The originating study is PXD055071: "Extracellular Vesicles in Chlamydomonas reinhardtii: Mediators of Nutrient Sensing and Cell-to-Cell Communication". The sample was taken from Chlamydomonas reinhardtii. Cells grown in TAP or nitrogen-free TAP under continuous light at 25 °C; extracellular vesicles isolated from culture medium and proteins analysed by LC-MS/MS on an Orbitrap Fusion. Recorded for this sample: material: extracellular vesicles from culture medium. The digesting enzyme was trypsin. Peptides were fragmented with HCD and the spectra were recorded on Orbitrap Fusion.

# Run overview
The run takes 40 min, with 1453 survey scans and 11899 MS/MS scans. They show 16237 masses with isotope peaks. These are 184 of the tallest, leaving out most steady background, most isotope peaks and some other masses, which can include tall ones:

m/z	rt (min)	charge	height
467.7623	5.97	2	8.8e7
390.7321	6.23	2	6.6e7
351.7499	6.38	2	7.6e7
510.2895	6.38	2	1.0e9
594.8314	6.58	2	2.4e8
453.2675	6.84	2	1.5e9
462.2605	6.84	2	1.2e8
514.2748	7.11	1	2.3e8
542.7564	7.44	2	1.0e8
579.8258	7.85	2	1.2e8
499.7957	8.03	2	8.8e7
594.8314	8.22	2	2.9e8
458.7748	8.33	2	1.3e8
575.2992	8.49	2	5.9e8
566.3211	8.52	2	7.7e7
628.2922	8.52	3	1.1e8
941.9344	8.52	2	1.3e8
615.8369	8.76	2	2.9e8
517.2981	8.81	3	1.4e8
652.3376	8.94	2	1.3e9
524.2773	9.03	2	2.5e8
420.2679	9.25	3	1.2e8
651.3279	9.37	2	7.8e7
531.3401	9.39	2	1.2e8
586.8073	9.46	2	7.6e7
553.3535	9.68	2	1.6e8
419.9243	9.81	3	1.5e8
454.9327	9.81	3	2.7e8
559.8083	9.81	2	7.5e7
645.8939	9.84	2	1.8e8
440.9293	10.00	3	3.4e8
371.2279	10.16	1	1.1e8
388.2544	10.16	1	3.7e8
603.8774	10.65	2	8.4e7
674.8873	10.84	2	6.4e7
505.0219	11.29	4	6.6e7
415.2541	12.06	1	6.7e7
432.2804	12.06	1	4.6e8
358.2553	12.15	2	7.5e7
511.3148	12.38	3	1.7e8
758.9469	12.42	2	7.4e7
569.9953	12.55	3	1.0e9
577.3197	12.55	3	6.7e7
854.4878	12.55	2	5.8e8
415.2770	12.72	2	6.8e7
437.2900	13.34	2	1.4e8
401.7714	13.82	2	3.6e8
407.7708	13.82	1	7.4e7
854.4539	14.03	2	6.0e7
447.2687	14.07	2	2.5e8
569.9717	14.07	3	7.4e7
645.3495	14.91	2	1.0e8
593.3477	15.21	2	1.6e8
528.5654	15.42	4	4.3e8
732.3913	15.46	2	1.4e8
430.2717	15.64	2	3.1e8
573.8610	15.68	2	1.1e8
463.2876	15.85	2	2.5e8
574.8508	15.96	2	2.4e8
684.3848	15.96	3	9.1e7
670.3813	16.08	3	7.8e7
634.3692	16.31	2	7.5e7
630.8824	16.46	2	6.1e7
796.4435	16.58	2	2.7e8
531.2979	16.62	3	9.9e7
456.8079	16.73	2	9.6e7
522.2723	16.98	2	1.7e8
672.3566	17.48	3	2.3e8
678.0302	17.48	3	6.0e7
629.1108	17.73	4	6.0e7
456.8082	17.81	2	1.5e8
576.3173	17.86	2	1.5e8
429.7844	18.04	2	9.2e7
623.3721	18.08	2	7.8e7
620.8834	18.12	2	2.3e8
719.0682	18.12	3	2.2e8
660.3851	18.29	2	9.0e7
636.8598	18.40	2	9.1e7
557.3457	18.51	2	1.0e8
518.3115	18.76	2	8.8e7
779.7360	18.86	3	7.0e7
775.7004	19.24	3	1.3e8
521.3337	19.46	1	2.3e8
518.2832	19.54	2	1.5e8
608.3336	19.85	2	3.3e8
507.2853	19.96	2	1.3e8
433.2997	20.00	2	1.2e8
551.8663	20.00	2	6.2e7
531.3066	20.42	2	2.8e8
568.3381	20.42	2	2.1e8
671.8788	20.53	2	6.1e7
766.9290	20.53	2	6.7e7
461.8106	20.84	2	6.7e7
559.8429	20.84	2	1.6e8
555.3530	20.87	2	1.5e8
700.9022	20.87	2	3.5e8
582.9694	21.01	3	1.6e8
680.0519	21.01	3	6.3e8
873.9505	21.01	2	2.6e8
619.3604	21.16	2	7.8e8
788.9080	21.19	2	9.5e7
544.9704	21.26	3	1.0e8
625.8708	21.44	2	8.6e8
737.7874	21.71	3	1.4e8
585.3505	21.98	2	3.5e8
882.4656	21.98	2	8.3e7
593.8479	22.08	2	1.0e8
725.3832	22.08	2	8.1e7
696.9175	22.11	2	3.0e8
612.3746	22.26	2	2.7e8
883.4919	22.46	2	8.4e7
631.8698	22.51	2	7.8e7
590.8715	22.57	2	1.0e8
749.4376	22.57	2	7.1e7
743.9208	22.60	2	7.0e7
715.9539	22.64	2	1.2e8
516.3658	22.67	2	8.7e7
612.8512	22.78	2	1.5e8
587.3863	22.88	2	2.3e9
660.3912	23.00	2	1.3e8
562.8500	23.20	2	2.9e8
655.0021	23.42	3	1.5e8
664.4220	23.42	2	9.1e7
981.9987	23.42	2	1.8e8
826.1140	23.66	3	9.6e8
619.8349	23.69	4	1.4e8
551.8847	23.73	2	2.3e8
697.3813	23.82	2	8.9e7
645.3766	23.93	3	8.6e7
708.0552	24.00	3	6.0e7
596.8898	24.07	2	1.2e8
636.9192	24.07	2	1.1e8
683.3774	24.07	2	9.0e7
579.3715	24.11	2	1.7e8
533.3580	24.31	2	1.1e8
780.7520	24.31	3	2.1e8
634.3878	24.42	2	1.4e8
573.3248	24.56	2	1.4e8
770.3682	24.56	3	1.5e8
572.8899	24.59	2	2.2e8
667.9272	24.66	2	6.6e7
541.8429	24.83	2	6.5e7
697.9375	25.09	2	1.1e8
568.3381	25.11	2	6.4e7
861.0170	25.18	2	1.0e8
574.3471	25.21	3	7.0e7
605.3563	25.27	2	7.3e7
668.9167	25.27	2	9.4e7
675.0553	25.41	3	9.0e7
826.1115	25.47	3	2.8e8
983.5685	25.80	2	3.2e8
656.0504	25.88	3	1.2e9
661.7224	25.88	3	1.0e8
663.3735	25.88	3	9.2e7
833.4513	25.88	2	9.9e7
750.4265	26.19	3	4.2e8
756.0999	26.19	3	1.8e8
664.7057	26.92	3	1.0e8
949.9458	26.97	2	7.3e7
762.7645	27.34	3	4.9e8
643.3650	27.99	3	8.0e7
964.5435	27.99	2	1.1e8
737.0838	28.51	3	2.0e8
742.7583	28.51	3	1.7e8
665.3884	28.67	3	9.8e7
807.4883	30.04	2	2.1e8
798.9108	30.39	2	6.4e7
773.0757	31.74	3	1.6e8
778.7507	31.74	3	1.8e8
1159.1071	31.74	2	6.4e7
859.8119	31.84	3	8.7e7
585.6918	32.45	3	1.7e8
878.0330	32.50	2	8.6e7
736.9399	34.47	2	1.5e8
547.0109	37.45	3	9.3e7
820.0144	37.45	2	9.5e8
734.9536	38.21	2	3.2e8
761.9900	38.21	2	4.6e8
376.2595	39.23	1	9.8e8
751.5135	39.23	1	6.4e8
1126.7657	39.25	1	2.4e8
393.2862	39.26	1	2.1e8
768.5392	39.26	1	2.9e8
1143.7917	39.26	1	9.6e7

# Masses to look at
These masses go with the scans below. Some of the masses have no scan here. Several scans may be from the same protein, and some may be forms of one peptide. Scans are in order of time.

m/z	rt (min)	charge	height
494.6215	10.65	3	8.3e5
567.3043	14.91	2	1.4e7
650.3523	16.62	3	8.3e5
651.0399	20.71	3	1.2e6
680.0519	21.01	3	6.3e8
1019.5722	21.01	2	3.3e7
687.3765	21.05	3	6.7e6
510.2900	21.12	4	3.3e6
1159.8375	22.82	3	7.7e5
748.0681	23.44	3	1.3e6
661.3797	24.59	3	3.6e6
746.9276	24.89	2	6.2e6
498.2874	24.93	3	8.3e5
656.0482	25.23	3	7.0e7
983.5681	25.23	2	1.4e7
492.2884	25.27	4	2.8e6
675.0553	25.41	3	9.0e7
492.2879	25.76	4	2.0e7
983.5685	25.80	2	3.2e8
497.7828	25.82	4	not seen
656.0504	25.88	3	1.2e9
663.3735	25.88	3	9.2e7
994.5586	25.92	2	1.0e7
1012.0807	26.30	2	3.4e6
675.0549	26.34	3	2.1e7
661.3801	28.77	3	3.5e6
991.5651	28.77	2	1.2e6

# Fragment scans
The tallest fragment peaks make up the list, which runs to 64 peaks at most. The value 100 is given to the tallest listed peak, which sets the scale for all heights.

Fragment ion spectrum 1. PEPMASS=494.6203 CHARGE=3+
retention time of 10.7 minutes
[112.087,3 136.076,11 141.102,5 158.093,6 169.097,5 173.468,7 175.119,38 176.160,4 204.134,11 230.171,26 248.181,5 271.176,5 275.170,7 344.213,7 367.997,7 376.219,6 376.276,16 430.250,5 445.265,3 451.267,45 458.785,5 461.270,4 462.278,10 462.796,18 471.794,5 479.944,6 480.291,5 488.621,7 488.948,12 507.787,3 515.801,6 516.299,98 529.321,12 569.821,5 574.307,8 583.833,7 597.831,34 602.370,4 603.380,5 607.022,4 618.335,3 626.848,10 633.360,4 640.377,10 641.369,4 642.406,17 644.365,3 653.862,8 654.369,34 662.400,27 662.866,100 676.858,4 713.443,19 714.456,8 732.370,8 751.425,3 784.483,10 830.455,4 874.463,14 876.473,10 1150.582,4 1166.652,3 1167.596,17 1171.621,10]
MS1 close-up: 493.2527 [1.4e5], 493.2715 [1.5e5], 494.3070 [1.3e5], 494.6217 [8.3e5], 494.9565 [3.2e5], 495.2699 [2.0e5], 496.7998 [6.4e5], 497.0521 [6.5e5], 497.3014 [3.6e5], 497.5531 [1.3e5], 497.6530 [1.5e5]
Annotated peaks: y1 +R (175.119), y3 +YL (451.267), y5^2 +K(+229.16)D (462.278), y7^2 +TN (569.821), b1 +(+229.16)-N (344.213), b2 +T (445.265), b4^2 +NK(+229.16) (458.785), b5^2 +D (516.299), b6^2 +Y (597.831), b7^2 +L (654.369), y1-NH3 (158.093), y2-NH3 (271.176), b5-NH3^2 (507.787), p-H2O^3 (488.621), p-NH3^3 (488.948), immonium R-NH3 (112.087), immonium Y (136.076), whole tag (230.171)
Leading candidate: (+229.16)-NTNK(+229.16)DYLR
Probability: 99%
Next best: none
Source protein: Uncharacterized protein (CHLRE_09g392867v5, A0A2K3DCH9)

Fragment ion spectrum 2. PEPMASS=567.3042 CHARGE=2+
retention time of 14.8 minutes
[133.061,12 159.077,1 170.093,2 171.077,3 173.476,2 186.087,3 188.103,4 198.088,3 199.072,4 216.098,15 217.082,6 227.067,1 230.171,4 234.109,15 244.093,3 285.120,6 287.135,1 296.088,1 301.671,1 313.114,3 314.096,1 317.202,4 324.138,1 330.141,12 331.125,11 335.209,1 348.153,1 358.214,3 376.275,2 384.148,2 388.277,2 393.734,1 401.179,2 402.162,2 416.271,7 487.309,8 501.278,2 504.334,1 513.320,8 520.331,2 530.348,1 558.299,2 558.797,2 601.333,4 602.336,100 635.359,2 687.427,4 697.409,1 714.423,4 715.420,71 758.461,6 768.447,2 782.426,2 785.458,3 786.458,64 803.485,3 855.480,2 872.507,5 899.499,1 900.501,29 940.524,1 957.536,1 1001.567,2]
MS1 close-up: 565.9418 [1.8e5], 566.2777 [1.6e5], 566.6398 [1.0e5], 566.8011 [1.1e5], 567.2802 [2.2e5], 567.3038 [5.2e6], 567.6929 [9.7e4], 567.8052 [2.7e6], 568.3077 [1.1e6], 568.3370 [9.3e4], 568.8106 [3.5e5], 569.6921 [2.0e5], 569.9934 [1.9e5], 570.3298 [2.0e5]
Annotated peaks: y1 +N (133.061), y2 +T (234.109), y3 +N (348.153), b1 +(+229.16)-S (317.202), b2 +V (416.271), b3 +A (487.309), b4 +D (602.336), b5 +L (715.420), b6 +A (786.458), b7 +N (900.501), y2-H2O (216.098), y2-NH3 (217.082), y3-H2O (330.141), y3-NH3 (331.125), y4-H2O (401.179), y4-NH3 (402.162), b5-H2O (697.409), b6-H2O (768.447), a2 (388.277), a5 (687.427), a6 (758.461), a7 (872.507), p-H2O^2 (558.299), p-NH3^2 (558.797), internal-AN (186.087), internal-ANT (287.135), whole tag (230.171)
Leading candidate: (+229.16)-SVADLANTN
Probability: 99%
Next best: none
Source protein: Uncharacterized protein (CHLRE_09g392867v5, A0A2K3DCH9)

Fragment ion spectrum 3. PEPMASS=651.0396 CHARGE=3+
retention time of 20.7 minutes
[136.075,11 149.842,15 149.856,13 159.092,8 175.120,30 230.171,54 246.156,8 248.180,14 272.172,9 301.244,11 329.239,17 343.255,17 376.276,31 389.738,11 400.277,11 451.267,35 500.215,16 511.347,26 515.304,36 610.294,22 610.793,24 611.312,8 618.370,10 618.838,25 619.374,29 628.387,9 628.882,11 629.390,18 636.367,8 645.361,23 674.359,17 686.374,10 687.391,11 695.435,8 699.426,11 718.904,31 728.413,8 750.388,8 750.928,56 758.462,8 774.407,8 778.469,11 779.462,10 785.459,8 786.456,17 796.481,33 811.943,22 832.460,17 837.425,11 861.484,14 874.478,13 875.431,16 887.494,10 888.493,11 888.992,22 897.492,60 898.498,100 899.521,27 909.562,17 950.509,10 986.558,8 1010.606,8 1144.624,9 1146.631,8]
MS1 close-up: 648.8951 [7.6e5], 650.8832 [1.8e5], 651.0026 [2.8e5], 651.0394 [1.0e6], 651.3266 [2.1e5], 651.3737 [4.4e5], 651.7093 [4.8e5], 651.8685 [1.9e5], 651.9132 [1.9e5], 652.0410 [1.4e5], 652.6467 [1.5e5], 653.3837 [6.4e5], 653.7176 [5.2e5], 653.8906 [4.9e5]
Against scan 1, this peptide measures about 469.26 Da heavier. Shared peaks include scan 1's y1 and y3. Shifted by that mass, divided by the ion's charge: that scan's b5^2 to 750.928 (b10^2 here), b6^2 to 832.460 (b11^2 here), b7^2 to 888.992 (b12^2 here).
Annotated peaks: y1 +R (175.120), y3 +YL (451.267), y10^2 (718.904), y12^2 +AD (811.943), b1 +(+229.16)-V (329.239), b2 +A (400.277), b3 +D (515.304), b4 +L (628.387), b5 +A (699.426), b10^2 (750.928), b11^2 +Y (832.460), b12^2 +L (888.992), b7-NH3 (897.492), a1 (301.244), p-NH3^3 (645.361), immonium Y (136.075), whole tag (230.171)
Leading candidate: (+229.16)-VADLANTNK(+229.16)DYLR
Probability: 99%
Next best: none
Source protein: Uncharacterized protein (CHLRE_09g392867v5, A0A2K3DCH9)

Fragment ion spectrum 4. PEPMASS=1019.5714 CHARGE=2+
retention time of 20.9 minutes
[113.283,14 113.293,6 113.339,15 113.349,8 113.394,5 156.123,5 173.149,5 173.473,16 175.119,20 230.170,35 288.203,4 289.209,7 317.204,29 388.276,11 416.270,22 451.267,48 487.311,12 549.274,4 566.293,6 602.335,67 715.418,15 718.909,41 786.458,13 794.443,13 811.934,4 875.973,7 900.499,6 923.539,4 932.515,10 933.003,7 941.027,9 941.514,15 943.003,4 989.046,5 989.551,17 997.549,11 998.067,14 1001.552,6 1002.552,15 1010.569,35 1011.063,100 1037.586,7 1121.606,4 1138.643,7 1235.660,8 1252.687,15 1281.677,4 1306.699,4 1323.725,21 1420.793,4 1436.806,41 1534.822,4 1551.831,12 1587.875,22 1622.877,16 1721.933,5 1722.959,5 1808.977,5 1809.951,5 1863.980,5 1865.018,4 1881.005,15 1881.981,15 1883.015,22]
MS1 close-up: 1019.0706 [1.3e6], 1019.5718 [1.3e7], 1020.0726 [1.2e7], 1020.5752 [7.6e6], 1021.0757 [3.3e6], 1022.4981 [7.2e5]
Against scan 3, this peptide measures about 87.03 Da heavier. Recurring here: scan 3's y1, y3, y10^2 and y12^2. Moved by the same mass: that scan's b1 to 416.270 (b2 here), b2 to 487.311 (b3 here), b3 to 602.335 (b4 here), b4 to 715.418 (b5 here), b5 to 786.458 (b6 here).
Annotated peaks: y1 +R (175.119), y2 +L (288.203), y3 +Y (451.267), y4 +D (566.293), y6 +NK(+229.16) (1037.586), y7 +T (1138.643), y8 +N (1252.687), y9 +A (1323.725), y10 +L (1436.806), y10^2 (718.909), y11 +D (1551.831), y12 +A (1622.877), y12^2 (811.934), y13 +V (1721.933), b1 +(+229.16)-S (317.204), b2 +V (416.270), b3 +A (487.311), b4 +D (602.335), b5 +L (715.418), b6 +A (786.458), b7 +N (900.499), b8 +T (1001.552), b11 +NK(+229.16)D (1587.875), b11^2 (794.443), b12^2 +Y (875.973), b13^2 +L (932.515), y4-NH3 (549.274), y7-NH3 (1121.606), y8-NH3 (1235.660), y9-NH3 (1306.699), y11-NH3 (1534.822), a1 (289.209), a2 (388.276), p-H2O^2 (1010.569), p-NH3^2 (1011.063), whole tag (230.170)
Leading candidate: (+229.16)-SVADLANTNK(+229.16)DYLR
Probability: 99%
Next best: none
Source protein: Uncharacterized protein (CHLRE_09g392867v5, A0A2K3DCH9)

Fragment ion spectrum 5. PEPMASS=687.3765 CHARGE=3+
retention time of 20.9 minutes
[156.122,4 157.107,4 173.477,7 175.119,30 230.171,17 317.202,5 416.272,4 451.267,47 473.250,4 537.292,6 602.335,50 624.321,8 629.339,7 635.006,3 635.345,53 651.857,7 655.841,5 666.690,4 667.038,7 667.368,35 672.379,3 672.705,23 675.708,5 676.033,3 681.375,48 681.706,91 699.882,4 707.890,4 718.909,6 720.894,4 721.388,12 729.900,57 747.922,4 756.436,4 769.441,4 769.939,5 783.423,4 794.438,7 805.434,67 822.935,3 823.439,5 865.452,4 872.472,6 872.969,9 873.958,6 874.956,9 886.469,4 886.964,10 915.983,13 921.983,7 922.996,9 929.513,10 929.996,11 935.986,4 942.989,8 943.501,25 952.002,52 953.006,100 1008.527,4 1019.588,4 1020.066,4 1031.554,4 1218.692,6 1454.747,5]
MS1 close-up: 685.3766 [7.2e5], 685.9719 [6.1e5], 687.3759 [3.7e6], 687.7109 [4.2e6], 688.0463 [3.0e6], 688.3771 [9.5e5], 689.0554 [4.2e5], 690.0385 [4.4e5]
Annotated peaks: y1 +R (175.119), y3 +YL (451.267), y10^2 (729.900), y12^2 +AD (822.935), y13^2 +V (872.472), b1 +(+229.16)-S (317.202), b2 +V (416.272), b4 +AD (602.335), b11^2 (805.434), b12^2 +Y (886.964), b13^2 +L (943.501), y1-H2O (157.107), y10-H2O^2 (720.894), y10-NH3^2 (721.388), p-H2O^3 (681.375), p-NH3^3 (681.706), whole tag (230.171), y12^2 M+1 (823.439), y13^2 M+1 (872.969)
Leading candidate: (+229.16)-SVADLANTNK(+229.16)DYLR with a sodium ion in place of a proton (+21.982 Da); the site is not settled
Probability: 30%
Next best: anything else [70%]
Source protein: Uncharacterized protein (CHLRE_09g392867v5, A0A2K3DCH9), if the peptide is right

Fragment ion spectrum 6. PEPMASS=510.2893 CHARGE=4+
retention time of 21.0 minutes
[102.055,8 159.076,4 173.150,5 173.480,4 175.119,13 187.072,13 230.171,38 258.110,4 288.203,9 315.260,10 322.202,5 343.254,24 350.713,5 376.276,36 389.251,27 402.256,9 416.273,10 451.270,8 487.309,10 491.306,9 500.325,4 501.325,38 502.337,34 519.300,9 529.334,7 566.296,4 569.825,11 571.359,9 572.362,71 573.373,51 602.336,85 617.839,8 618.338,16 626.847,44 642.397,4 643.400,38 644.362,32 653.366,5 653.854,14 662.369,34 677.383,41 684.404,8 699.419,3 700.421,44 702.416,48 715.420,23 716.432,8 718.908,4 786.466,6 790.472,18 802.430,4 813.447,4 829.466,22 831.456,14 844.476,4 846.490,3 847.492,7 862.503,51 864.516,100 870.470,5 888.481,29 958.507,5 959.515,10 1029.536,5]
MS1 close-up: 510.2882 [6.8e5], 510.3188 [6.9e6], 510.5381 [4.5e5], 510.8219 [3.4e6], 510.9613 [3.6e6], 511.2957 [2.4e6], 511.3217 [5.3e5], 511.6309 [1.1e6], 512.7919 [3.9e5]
Same neutral mass as scan 4, at another charge and at about the same time. The peaks in common include that scan's b4, b5, b6, y1, y2, y3, y4 and y10^2.
Annotated peaks: y1 +R (175.119), y2 +L (288.203), y3 +Y (451.270), y4 +D (566.296), y6^2 +NK(+229.16) (519.300), y7^2 +T (569.825), y8^2 +N (626.847), y9^2 +A (662.369), y10^2 +L (718.908), b2 +(+229.16)-SV (416.273), b3 +A (487.309), b4 +D (602.336), b5 +L (715.420), b6 +A (786.466), y8-H2O^2 (617.839), y8-NH3^2 (618.338), y9-H2O^2 (653.366), y9-NH3^2 (653.854), whole tag (230.171)
Leading candidate: (+229.16)-SVADLANTNK(+229.16)DYLR
Probability: 99%
Next best: none
Source protein: Uncharacterized protein (CHLRE_09g392867v5, A0A2K3DCH9)
Another precursor seems to contribute: (+229.16)-ATVAAGEEALTIR (3+), giving y3 (389.251), b2 (402.256), b3 (501.325), y4 (502.337), b4 (572.362), y5 (573.373), b5 (643.400), b6 (700.421), y6 (702.416), b7 (829.466), y7 (831.456), y8 (888.481), b8 (958.507), y9 (959.515)

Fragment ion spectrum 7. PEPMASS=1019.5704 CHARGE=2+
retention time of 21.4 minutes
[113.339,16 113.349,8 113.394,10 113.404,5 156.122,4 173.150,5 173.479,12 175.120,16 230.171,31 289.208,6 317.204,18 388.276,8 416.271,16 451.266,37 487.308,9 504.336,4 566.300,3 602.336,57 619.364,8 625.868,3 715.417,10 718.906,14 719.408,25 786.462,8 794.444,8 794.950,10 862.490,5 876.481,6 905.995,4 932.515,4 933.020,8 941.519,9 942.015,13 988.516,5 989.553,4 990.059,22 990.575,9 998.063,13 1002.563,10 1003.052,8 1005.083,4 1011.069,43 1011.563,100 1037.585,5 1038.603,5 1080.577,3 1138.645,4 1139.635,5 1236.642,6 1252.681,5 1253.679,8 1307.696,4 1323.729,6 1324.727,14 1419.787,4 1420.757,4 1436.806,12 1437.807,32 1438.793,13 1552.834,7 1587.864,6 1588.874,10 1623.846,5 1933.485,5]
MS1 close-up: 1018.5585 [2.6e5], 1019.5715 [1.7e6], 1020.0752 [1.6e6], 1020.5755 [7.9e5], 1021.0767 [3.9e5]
Same neutral mass as scan 6, in a different charge state and at about the same time. Shared peaks include scan 6's b3, b4, b5, b6, y1, y3, y4 and y10^2.
Annotated peaks: y1 +R (175.120), y3 +YL (451.266), y4 +D (566.300), y6 +NK(+229.16) (1037.585), y7 +T (1138.645), y8 +N (1252.681), y9 +A (1323.729), y10 +L (1436.806), y10^2 (718.906), b1 +(+229.16)-S (317.204), b2 +V (416.271), b3 +A (487.308), b4 +D (602.336), b5 +L (715.417), b6 +A (786.462), b11 (1587.864), b11^2 (794.444), b13^2 +YL (932.515), y10-NH3 (1419.787), a1 (289.208), a2 (388.276), p-NH3^2 (1011.069), whole tag (230.171), b11^2 M+1 (794.950), b13^2 M+1 (933.020), p-NH3^2 M+1 (1011.563), b11 M+1 (1588.874)
Leading candidate: (+229.16)-SVADLANTNK(+229.16)DYLR
Probability: 99%
Next best: none
Source protein: Uncharacterized protein (CHLRE_09g392867v5, A0A2K3DCH9)

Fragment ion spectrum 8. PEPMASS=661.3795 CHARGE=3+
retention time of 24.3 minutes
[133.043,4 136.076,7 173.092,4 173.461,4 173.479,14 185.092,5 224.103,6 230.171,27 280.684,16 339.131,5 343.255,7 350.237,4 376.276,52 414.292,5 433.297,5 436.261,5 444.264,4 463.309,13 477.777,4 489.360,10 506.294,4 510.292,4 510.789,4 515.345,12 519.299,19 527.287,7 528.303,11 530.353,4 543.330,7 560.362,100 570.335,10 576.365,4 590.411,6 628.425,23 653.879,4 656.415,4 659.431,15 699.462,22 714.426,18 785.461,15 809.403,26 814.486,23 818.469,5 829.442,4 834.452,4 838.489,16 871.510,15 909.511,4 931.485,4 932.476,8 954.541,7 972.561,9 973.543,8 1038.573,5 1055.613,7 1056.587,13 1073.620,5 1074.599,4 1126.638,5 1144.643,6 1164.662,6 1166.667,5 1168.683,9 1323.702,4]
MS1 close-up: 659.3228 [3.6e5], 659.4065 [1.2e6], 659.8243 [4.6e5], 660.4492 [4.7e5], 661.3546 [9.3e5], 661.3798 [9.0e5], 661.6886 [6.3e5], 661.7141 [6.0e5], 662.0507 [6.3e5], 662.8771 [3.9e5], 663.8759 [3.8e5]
Annotated peaks: no ion series assigned
Leading candidate: unidentified

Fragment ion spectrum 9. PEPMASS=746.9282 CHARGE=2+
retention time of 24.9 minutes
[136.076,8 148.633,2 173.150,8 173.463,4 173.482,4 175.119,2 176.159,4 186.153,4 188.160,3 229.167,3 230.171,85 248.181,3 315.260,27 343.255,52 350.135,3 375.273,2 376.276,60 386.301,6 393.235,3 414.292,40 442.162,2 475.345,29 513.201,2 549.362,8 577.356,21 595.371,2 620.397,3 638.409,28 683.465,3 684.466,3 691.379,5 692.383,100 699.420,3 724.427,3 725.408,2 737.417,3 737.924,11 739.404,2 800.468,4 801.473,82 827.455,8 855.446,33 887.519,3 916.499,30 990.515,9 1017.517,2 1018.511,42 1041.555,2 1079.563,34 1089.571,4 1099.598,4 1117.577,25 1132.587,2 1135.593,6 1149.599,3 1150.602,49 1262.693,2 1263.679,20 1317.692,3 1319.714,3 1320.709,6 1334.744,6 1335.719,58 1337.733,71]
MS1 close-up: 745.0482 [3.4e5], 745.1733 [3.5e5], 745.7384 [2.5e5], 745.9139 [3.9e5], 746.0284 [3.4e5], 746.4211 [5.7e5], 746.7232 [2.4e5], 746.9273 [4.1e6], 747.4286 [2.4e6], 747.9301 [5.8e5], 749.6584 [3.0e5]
Annotated peaks: y1 +K(+229.16) (376.276), y2 +V (475.345), y3 +Y (638.409), y4 +Y (801.473), y5 +D (916.499), y6 +Y (1079.563), y7 +A (1150.602), b1 +(+229.16)-L (343.255), b2 +A (414.292), b3 +Y (577.356), b4 +D (692.383), b5 +Y (855.446), b6 +Y (1018.511), b7 +V (1117.577), y3-H2O (620.397), y7-H2O (1132.587), a1 (315.260), a2 (386.301), a3 (549.362), a5 (827.455), a6 (990.515), p-H2O^2 (737.924), internal-AYD (350.135), internal-YDY (442.162), internal-AYDY (513.201), immonium Y (136.076), whole tag (230.171)
Leading candidate: (+229.16)-LAYDYYVK(+229.16)
Probability: 99%
Next best: none
Source protein: Uncharacterized protein (CHLRE_09g392867v5, A0A2K3DCH9)

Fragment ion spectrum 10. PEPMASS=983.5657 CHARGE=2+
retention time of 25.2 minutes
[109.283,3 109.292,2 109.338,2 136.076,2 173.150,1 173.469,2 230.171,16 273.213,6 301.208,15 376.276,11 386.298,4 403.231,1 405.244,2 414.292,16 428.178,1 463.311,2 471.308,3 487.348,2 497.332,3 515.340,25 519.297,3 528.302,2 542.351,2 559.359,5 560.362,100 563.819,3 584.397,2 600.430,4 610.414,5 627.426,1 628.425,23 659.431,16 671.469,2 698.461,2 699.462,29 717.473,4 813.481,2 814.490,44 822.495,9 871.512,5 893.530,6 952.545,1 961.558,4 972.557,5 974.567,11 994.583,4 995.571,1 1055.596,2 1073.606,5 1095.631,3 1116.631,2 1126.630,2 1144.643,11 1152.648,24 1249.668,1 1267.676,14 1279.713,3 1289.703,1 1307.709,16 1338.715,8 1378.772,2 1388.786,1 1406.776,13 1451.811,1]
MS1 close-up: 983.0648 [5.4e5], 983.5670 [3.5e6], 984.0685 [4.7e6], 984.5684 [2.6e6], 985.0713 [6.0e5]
Annotated peaks: y1 +K(+229.16) (376.276), y2 +S (463.311), y3 +P (560.362), y4 +V (659.431), y5 +Y (822.495), y6 +A (893.530), y7 +T (994.583), y8 +T (1095.631), y9 +G (1152.648), y10 +D (1267.676), y11 +A (1338.715), b1 +(+229.16)-A (301.208), b2 +L (414.292), b3 +T (515.340), b4 +L (628.425), b5 +A (699.462), b6 +D (814.490), b7 +G (871.512), b8 +T (972.557), b9 +T (1073.606), b10 +A (1144.643), b11 +Y (1307.709), b12 +V (1406.776), y3-H2O (542.351), y10-H2O (1249.668), b3-H2O (497.332), b4-H2O (610.414), b9-H2O (1055.596), b10-H2O (1126.630), b11-H2O (1289.703), a1 (273.213), a2 (386.298), a3 (487.348), a4 (600.430), a5 (671.469), a11 (1279.713), p-H2O^2 (974.567), immonium Y (136.076), whole tag (230.171)
Leading candidate: (+229.16)-ALTLADGTTAYVPSK(+229.16)
Probability: 99%
Next best: none
Source protein: Uncharacterized protein (CHLRE_09g392867v5, A0A2K3DCH9)

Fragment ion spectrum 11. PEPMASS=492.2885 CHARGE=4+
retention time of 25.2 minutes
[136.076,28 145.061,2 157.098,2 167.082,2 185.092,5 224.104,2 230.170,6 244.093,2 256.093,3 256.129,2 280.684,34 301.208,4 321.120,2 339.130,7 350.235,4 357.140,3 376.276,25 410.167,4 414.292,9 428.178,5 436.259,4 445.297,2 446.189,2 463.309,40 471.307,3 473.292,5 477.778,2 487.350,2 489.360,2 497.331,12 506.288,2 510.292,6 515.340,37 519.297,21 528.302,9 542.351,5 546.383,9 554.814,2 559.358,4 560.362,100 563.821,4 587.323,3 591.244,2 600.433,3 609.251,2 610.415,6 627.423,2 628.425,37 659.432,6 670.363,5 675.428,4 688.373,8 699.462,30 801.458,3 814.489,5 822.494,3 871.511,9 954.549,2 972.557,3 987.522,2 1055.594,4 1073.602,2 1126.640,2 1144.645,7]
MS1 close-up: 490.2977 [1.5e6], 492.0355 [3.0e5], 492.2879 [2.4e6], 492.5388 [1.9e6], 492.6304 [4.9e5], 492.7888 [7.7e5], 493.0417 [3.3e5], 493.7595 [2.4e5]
The same neutral mass as scan 10, at another charge and at about the same time. Shared peaks include that scan's b8, b9, b10, y1, y2, y3, y4 and y5.
Annotated peaks: y1 +K(+229.16) (376.276), y2 +S (463.309), y3 +P (560.362), y3^2 (280.684), y4 +V (659.432), y5 +Y (822.494), b1 +(+229.16)-A (301.208), b2 +L (414.292), b3 +T (515.340), b4 +L (628.425), b5 +A (699.462), b6 +D (814.489), b7 +G (871.511), b8 +T (972.557), b9 +T (1073.602), b10 +A (1144.645), y2-H2O (445.297), y3-H2O (542.351), b3-H2O (497.331), b4-H2O (610.415), b8-H2O (954.549), b9-H2O (1055.594), b10-H2O (1126.640), a3 (487.350), a4 (600.433), internal-PS-CO (157.098), internal-PS-H2O (167.082), internal-PS (185.092), internal-ADG (244.093), immonium Y (136.076), whole tag (230.170)
Leading candidate: (+229.16)-ALTLADGTTAYVPSK(+229.16)
Probability: 99%
Next best: none
Source protein: Uncharacterized protein (CHLRE_09g392867v5, A0A2K3DCH9)

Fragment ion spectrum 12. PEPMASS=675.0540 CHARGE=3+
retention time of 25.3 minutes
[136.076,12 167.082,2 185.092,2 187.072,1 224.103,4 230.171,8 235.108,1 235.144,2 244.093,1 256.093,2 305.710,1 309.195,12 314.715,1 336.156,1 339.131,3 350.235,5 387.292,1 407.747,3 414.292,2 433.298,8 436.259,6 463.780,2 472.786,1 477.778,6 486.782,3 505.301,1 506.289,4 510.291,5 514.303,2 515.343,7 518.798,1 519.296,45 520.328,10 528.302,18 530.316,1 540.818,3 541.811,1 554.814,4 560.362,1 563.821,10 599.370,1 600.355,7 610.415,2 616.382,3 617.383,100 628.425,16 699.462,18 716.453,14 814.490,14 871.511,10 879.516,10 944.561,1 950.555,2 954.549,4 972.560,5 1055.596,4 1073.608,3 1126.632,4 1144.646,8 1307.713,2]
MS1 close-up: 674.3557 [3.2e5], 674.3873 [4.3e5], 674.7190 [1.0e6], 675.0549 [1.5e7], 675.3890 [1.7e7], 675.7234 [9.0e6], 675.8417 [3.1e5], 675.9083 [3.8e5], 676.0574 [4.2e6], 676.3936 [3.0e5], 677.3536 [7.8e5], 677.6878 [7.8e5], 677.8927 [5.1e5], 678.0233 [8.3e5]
Annotated peaks: no ion series assigned
Leading candidate: unidentified

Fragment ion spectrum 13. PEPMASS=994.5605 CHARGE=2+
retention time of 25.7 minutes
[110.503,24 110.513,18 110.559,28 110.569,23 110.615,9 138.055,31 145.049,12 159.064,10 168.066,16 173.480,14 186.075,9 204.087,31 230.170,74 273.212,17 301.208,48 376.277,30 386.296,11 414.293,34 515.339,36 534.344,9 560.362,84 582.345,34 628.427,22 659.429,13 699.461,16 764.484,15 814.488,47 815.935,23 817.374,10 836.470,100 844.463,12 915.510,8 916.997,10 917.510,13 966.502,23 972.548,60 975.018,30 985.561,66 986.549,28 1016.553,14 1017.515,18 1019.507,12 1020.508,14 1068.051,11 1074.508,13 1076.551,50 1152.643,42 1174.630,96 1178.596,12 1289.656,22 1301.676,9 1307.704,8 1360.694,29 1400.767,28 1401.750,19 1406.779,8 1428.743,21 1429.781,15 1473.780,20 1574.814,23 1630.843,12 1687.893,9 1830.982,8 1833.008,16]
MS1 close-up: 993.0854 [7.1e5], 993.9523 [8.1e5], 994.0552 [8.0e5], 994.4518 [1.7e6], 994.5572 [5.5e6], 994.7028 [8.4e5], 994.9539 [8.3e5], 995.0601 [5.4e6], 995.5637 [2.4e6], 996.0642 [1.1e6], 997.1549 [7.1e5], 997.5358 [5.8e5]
Annotated peaks: no ion series assigned
Leading candidate: no peptide assigned

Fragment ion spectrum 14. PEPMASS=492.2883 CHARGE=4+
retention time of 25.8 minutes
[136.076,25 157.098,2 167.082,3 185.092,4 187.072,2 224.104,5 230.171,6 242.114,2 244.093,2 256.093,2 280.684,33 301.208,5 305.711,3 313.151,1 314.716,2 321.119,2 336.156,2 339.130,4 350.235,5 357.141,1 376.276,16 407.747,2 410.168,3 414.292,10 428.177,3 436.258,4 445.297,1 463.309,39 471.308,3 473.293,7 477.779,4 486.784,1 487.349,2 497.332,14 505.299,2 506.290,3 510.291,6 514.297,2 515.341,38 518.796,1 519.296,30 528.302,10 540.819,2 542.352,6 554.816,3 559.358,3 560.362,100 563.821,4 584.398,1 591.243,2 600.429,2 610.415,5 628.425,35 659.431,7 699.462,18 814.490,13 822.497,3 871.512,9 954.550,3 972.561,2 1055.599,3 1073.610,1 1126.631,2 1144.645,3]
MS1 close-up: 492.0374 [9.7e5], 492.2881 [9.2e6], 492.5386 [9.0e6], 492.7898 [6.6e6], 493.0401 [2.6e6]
Same precursor as scan 11. Recurring here: that scan's b9, b10, y1, y2, y3, y3^2, y4 and y5.
Annotated peaks: y1 +K(+229.16) (376.276), y2 +S (463.309), y3 +P (560.362), y3^2 (280.684), y4 +V (659.431), y5 +Y (822.497), b1 +(+229.16)-A (301.208), b2 +L (414.292), b3 +T (515.341), b4 +L (628.425), b5 +A (699.462), b6 +D (814.490), b7 +G (871.512), b8 +T (972.561), b9 +T (1073.610), b10 +A (1144.645), y2-H2O (445.297), y3-H2O (542.352), b3-H2O (497.332), b4-H2O (610.415), b8-H2O (954.550), b9-H2O (1055.599), b10-H2O (1126.631), a3 (487.349), a4 (600.429), internal-PS-CO (157.098), internal-PS-H2O (167.082), internal-PS (185.092), internal-AD (187.072), internal-ADG (244.093), internal-TAY (336.156), immonium Y (136.076), whole tag (230.171)
Leading candidate: (+229.16)-ALTLADGTTAYVPSK(+229.16)
Probability: 99%
Next best: none
Source protein: Uncharacterized protein (CHLRE_09g392867v5, A0A2K3DCH9)

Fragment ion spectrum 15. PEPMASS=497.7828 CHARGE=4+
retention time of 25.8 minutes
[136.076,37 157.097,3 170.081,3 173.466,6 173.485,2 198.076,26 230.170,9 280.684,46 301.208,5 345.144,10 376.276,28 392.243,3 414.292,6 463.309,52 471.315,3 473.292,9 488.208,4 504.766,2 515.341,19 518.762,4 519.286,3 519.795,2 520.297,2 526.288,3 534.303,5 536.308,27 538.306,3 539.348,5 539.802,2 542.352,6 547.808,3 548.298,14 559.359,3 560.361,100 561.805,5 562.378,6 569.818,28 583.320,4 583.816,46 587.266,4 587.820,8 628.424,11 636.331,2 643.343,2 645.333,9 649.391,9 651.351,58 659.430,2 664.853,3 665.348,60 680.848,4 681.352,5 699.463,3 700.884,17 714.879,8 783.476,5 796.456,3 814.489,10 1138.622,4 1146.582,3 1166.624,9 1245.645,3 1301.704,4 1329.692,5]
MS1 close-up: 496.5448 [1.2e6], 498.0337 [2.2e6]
Annotated peaks: no ion series assigned
Leading candidate: no confident match

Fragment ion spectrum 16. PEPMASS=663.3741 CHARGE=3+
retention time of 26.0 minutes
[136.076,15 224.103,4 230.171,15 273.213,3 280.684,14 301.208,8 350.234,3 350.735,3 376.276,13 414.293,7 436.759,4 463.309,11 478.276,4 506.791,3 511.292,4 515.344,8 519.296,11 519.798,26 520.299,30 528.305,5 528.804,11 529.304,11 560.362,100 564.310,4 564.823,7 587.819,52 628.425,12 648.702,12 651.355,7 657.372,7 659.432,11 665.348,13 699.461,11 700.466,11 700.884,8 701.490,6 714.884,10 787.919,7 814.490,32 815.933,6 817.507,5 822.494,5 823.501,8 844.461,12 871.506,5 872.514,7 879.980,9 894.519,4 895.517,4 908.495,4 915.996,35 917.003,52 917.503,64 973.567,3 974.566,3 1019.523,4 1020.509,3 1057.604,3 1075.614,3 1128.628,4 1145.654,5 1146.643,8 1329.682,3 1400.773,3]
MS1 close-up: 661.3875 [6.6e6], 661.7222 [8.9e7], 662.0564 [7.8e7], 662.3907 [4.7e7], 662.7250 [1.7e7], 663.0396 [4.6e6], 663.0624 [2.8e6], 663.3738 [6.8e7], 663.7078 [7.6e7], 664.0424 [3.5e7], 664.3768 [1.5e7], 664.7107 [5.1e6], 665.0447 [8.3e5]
Annotated peaks: no ion series assigned
Leading candidate: not identified

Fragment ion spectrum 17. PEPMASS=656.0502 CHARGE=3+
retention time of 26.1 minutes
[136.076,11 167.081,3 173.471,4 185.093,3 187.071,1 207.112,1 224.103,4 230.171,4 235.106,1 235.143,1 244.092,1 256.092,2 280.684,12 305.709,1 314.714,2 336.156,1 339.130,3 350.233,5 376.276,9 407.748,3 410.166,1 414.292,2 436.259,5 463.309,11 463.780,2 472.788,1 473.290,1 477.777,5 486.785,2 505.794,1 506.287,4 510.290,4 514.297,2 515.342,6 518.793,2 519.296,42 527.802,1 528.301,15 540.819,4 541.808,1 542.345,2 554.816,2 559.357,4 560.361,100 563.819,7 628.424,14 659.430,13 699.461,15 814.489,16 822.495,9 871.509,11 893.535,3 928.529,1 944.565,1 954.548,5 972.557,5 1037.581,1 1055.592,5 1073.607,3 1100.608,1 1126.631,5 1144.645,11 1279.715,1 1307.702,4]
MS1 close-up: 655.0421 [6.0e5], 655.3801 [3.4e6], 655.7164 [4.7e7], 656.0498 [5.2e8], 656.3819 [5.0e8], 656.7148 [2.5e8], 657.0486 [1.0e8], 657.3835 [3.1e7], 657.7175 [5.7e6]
The same neutral mass as scan 11, in a different charge state. Recurring here: that scan's b9, b10, y1, y2, y3, y3^2, y4 and y5.
Annotated peaks: y1 +K(+229.16) (376.276), y2 +S (463.309), y3 +P (560.361), y3^2 (280.684), y4 +V (659.430), y5 +Y (822.495), y6 +A (893.535), b2 +(+229.16)-AL (414.292), b3 +T (515.342), b4 +L (628.424), b5 +A (699.461), b6 +D (814.489), b7 +G (871.509), b8 +T (972.557), b9 +T (1073.607), b10 +A (1144.645), b11 +Y (1307.702), b8-H2O (954.548), b9-H2O (1055.592), b10-H2O (1126.631), a8 (944.565), a11 (1279.715), internal-PS-H2O (167.081), internal-PS (185.093), internal-AD (187.071), internal-AY-CO (207.112), internal-AY (235.106), internal-ADG (244.092), internal-TAY (336.156), immonium Y (136.076), whole tag (230.171)
Leading candidate: (+229.16)-ALTLADGTTAYVPSK(+229.16)
Probability: 99%
Next best: none
Source protein: Uncharacterized protein (CHLRE_09g392867v5, A0A2K3DCH9)

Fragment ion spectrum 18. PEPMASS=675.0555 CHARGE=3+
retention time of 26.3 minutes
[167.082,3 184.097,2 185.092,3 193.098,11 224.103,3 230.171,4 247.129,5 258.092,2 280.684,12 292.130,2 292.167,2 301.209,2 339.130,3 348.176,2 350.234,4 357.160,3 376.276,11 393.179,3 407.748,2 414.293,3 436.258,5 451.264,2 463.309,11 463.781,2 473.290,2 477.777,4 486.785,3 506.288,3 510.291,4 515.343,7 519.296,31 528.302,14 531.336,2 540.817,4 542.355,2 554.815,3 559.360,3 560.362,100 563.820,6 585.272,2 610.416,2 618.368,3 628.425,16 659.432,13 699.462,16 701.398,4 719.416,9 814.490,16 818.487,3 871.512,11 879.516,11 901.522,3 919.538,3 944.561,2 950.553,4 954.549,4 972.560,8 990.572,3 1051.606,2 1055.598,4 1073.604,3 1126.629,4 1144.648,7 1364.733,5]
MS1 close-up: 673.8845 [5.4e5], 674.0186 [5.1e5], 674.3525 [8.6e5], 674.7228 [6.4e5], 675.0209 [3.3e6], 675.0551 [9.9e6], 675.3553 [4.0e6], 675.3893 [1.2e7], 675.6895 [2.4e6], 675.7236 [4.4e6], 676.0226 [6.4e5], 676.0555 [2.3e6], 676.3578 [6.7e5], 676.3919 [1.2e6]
Annotated peaks: no ion series assigned
Leading candidate: not identified

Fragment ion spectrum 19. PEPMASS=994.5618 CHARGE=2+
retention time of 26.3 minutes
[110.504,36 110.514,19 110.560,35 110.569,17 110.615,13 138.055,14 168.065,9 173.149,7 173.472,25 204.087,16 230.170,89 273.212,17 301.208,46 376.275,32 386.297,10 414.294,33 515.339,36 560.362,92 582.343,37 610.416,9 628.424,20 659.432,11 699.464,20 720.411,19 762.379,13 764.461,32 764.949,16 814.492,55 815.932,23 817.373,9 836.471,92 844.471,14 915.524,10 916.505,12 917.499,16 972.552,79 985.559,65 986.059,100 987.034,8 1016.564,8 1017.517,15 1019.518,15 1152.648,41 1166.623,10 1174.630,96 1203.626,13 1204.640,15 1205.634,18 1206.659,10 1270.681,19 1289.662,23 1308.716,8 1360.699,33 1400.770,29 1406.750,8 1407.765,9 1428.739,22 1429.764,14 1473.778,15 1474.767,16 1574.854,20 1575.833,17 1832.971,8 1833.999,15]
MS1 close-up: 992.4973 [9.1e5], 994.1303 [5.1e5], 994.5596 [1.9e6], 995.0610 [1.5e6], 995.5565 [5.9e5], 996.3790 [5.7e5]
Annotated peaks: no ion series assigned
Leading candidate: unassigned

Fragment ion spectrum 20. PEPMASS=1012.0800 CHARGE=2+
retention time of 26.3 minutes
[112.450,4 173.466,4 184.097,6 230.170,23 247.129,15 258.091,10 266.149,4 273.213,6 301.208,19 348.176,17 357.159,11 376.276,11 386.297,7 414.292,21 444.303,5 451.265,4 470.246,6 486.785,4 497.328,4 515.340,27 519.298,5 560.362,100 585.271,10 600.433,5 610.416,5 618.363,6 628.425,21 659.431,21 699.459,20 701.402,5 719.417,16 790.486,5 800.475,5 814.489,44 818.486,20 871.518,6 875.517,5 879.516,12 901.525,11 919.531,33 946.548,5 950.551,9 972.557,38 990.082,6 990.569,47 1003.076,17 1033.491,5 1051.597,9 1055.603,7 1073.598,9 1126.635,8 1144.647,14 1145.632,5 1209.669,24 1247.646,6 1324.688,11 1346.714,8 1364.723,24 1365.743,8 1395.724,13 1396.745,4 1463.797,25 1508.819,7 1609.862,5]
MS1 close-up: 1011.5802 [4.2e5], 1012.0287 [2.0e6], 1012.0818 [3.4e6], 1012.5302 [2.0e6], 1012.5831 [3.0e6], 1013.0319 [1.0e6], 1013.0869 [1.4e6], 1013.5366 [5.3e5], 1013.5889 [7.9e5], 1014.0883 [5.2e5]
Annotated peaks: no ion series assigned
Leading candidate: no reliable match

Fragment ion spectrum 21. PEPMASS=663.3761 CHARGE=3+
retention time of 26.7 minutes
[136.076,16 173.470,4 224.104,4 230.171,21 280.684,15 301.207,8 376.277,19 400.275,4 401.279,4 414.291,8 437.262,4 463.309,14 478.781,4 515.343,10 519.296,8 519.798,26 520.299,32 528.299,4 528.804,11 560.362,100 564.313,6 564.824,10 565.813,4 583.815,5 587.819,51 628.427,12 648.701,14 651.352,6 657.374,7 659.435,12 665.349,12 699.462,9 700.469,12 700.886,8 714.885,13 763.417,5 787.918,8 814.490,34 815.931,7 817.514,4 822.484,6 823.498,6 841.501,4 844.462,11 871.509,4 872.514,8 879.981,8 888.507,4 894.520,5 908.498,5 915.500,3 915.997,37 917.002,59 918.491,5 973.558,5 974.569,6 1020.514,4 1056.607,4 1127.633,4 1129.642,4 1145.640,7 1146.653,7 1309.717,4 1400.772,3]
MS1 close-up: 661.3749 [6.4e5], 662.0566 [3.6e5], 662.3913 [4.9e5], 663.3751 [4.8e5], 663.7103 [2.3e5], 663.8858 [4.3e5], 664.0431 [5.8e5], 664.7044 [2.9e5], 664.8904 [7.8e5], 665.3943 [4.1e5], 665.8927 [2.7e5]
Annotated peaks: no ion series assigned
Leading candidate: no confident match

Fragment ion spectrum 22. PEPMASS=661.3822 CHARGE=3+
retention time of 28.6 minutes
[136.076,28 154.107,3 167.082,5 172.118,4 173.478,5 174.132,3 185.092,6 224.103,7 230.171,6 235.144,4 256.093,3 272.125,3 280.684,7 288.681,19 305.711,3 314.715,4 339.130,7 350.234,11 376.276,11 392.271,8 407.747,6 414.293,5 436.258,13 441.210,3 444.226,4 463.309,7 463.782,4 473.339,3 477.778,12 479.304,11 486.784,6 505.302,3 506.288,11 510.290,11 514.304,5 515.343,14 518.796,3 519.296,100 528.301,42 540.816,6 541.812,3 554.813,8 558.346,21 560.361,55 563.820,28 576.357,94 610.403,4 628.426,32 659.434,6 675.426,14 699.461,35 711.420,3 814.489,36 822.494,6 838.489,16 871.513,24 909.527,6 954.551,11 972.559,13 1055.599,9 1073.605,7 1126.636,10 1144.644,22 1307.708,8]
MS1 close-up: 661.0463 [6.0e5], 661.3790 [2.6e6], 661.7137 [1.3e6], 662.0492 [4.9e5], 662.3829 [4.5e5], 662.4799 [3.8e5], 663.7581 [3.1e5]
Compared with scan 17, the neutral mass is about 16.00 Da heavier. Shared peaks include that scan's b6, b7, b8, b9, b10, b11, y1 and y2. Shifted by that mass, divided by the ion's charge: that scan's y3 to 576.357, y3^2 to 288.681, y4 to 675.426, y5 to 838.489, y6 to 909.527.
Annotated peaks: y1 +K(+229.16) (376.276), y2 +S (463.309), y3 +P(+15.99) (576.357), y3^2 (288.681), y4 +V (675.426), y5 +Y (838.489), y6 +A (909.527), b2 +(+229.16)-AL (414.293), b3 +T (515.343), b4 +L (628.426), b5 +A (699.461), b6 +D (814.489), b7 +G (871.513), b8 +T (972.559), b9 +T (1073.605), b10 +A (1144.644), b11 +Y (1307.708), y3-H2O (558.346), b8-H2O (954.551), b9-H2O (1055.599), b10-H2O (1126.636), immonium Y (136.076), whole tag (230.171)
Leading candidate: (+229.16)-ALTLADGTTAYVP(+15.99)SK(+229.16)
Probability: 75%
Next best: anything else [25%]
Source protein: Uncharacterized protein (CHLRE_09g392867v5, A0A2K3DCH9), if the peptide is right

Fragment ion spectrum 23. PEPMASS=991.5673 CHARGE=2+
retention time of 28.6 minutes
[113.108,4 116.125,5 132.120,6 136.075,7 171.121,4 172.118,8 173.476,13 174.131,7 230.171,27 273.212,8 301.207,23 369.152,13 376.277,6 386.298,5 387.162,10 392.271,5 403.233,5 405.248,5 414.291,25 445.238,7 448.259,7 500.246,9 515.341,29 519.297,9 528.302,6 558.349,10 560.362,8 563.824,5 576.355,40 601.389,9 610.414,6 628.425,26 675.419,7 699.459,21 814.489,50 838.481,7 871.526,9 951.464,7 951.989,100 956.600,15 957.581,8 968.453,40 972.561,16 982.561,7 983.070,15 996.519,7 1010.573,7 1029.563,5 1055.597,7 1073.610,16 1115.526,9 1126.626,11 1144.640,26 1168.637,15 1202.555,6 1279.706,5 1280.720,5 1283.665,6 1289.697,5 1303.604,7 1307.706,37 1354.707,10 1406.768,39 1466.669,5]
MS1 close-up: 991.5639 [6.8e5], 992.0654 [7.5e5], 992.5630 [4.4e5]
Compared with scan 17, this peptide measures about 15.99 Da heavier. Recurring here: that scan's b4, b5, b6, b8, b9, b10, b11 and y1. Moved by the same mass: that scan's y3 to 576.355, y4 to 675.419, y5 to 838.481.
Annotated peaks: y1 +K(+229.16) (376.277), y3 +P(+15.99)S (576.355), y4 +V (675.419), y5 +Y (838.481), y7 +TA (1010.573), y9 +GT (1168.637), y10 +D (1283.665), y11 +A (1354.707), b1 +(+229.16)-A (301.207), b2 +L (414.291), b3 +T (515.341), b4 +L (628.425), b5 +A (699.459), b6 +D (814.489), b8 +GT (972.561), b9 +T (1073.610), b10 +A (1144.640), b11 +Y (1307.706), b12 +V (1406.768), y3-H2O (558.349), b4-H2O (610.414), b9-H2O (1055.597), b10-H2O (1126.626), b11-H2O (1289.697), a1 (273.212), a2 (386.298), a11 (1279.706), p-H2O^2 (982.561), immonium Y (136.075), whole tag (230.171), p-H2O^2 M+1 (983.070), a11 M+1 (1280.720)
Leading candidate: (+229.16)-ALTLADGTTAYVP(+15.99)SK(+229.16)
Probability: 75%
Next best: anything else [25%]
Source protein: Uncharacterized protein (CHLRE_09g392867v5, A0A2K3DCH9), if the peptide is right

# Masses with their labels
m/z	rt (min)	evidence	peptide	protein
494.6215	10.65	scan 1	(+229.16)-NTNK(+229.16)DYLR	Uncharacterized protein (A0A2K3DCH9)
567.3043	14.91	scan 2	(+229.16)-SVADLANTN	Uncharacterized protein (A0A2K3DCH9)
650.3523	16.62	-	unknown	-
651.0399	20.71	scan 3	(+229.16)-VADLANTNK(+229.16)DYLR	Uncharacterized protein (A0A2K3DCH9)
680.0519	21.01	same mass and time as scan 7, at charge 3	(+229.16)-SVADLANTNK(+229.16)DYLR	Uncharacterized protein (A0A2K3DCH9)
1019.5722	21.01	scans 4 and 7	(+229.16)-SVADLANTNK(+229.16)DYLR	Uncharacterized protein (A0A2K3DCH9)
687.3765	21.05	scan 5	(+229.16)-SVADLANTNK(+229.16)DYLR and a sodium ion in place of a proton (+21.982 Da), position not fixed by the fragments (only a guess)	Uncharacterized protein (A0A2K3DCH9), if the peptide is right
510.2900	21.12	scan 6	(+229.16)-SVADLANTNK(+229.16)DYLR	Uncharacterized protein (A0A2K3DCH9)
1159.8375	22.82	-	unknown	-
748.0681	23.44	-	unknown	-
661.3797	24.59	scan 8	unknown	-
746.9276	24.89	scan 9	(+229.16)-LAYDYYVK(+229.16)	Uncharacterized protein (A0A2K3DCH9)
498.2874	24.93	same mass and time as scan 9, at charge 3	(+229.16)-LAYDYYVK(+229.16)	Uncharacterized protein (A0A2K3DCH9)
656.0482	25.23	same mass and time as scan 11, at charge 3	(+229.16)-ALTLADGTTAYVPSK(+229.16)	Uncharacterized protein (A0A2K3DCH9)
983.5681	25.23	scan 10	(+229.16)-ALTLADGTTAYVPSK(+229.16)	Uncharacterized protein (A0A2K3DCH9)
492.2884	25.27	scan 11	(+229.16)-ALTLADGTTAYVPSK(+229.16)	Uncharacterized protein (A0A2K3DCH9)
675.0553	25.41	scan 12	unknown	-
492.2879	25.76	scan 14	(+229.16)-ALTLADGTTAYVPSK(+229.16)	Uncharacterized protein (A0A2K3DCH9)
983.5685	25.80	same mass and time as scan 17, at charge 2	(+229.16)-ALTLADGTTAYVPSK(+229.16)	Uncharacterized protein (A0A2K3DCH9)
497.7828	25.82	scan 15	unknown	-
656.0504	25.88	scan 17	(+229.16)-ALTLADGTTAYVPSK(+229.16)	Uncharacterized protein (A0A2K3DCH9)
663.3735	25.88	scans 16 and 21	unknown	-
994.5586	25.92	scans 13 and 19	unknown	-
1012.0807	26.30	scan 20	unknown	-
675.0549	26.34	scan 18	unknown	-
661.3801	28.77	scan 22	(+229.16)-ALTLADGTTAYVP(+15.99)SK(+229.16) (uncertain)	Uncharacterized protein (A0A2K3DCH9), if the peptide is right
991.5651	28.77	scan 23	(+229.16)-ALTLADGTTAYVP(+15.99)SK(+229.16) (uncertain)	Uncharacterized protein (A0A2K3DCH9), if the peptide is right

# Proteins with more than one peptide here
- Scans 1, 2, 3, 4, 6, 7, 9, 10, 11, 14 and 17: 6 peptides of Uncharacterized protein (CHLRE_09g392867v5, A0A2K3DCH9). These scans cover residues 3845-3859, 4084-4097 and 4115-4122 of its 4389 residues. Scans 5, 22 and 23 may belong here too.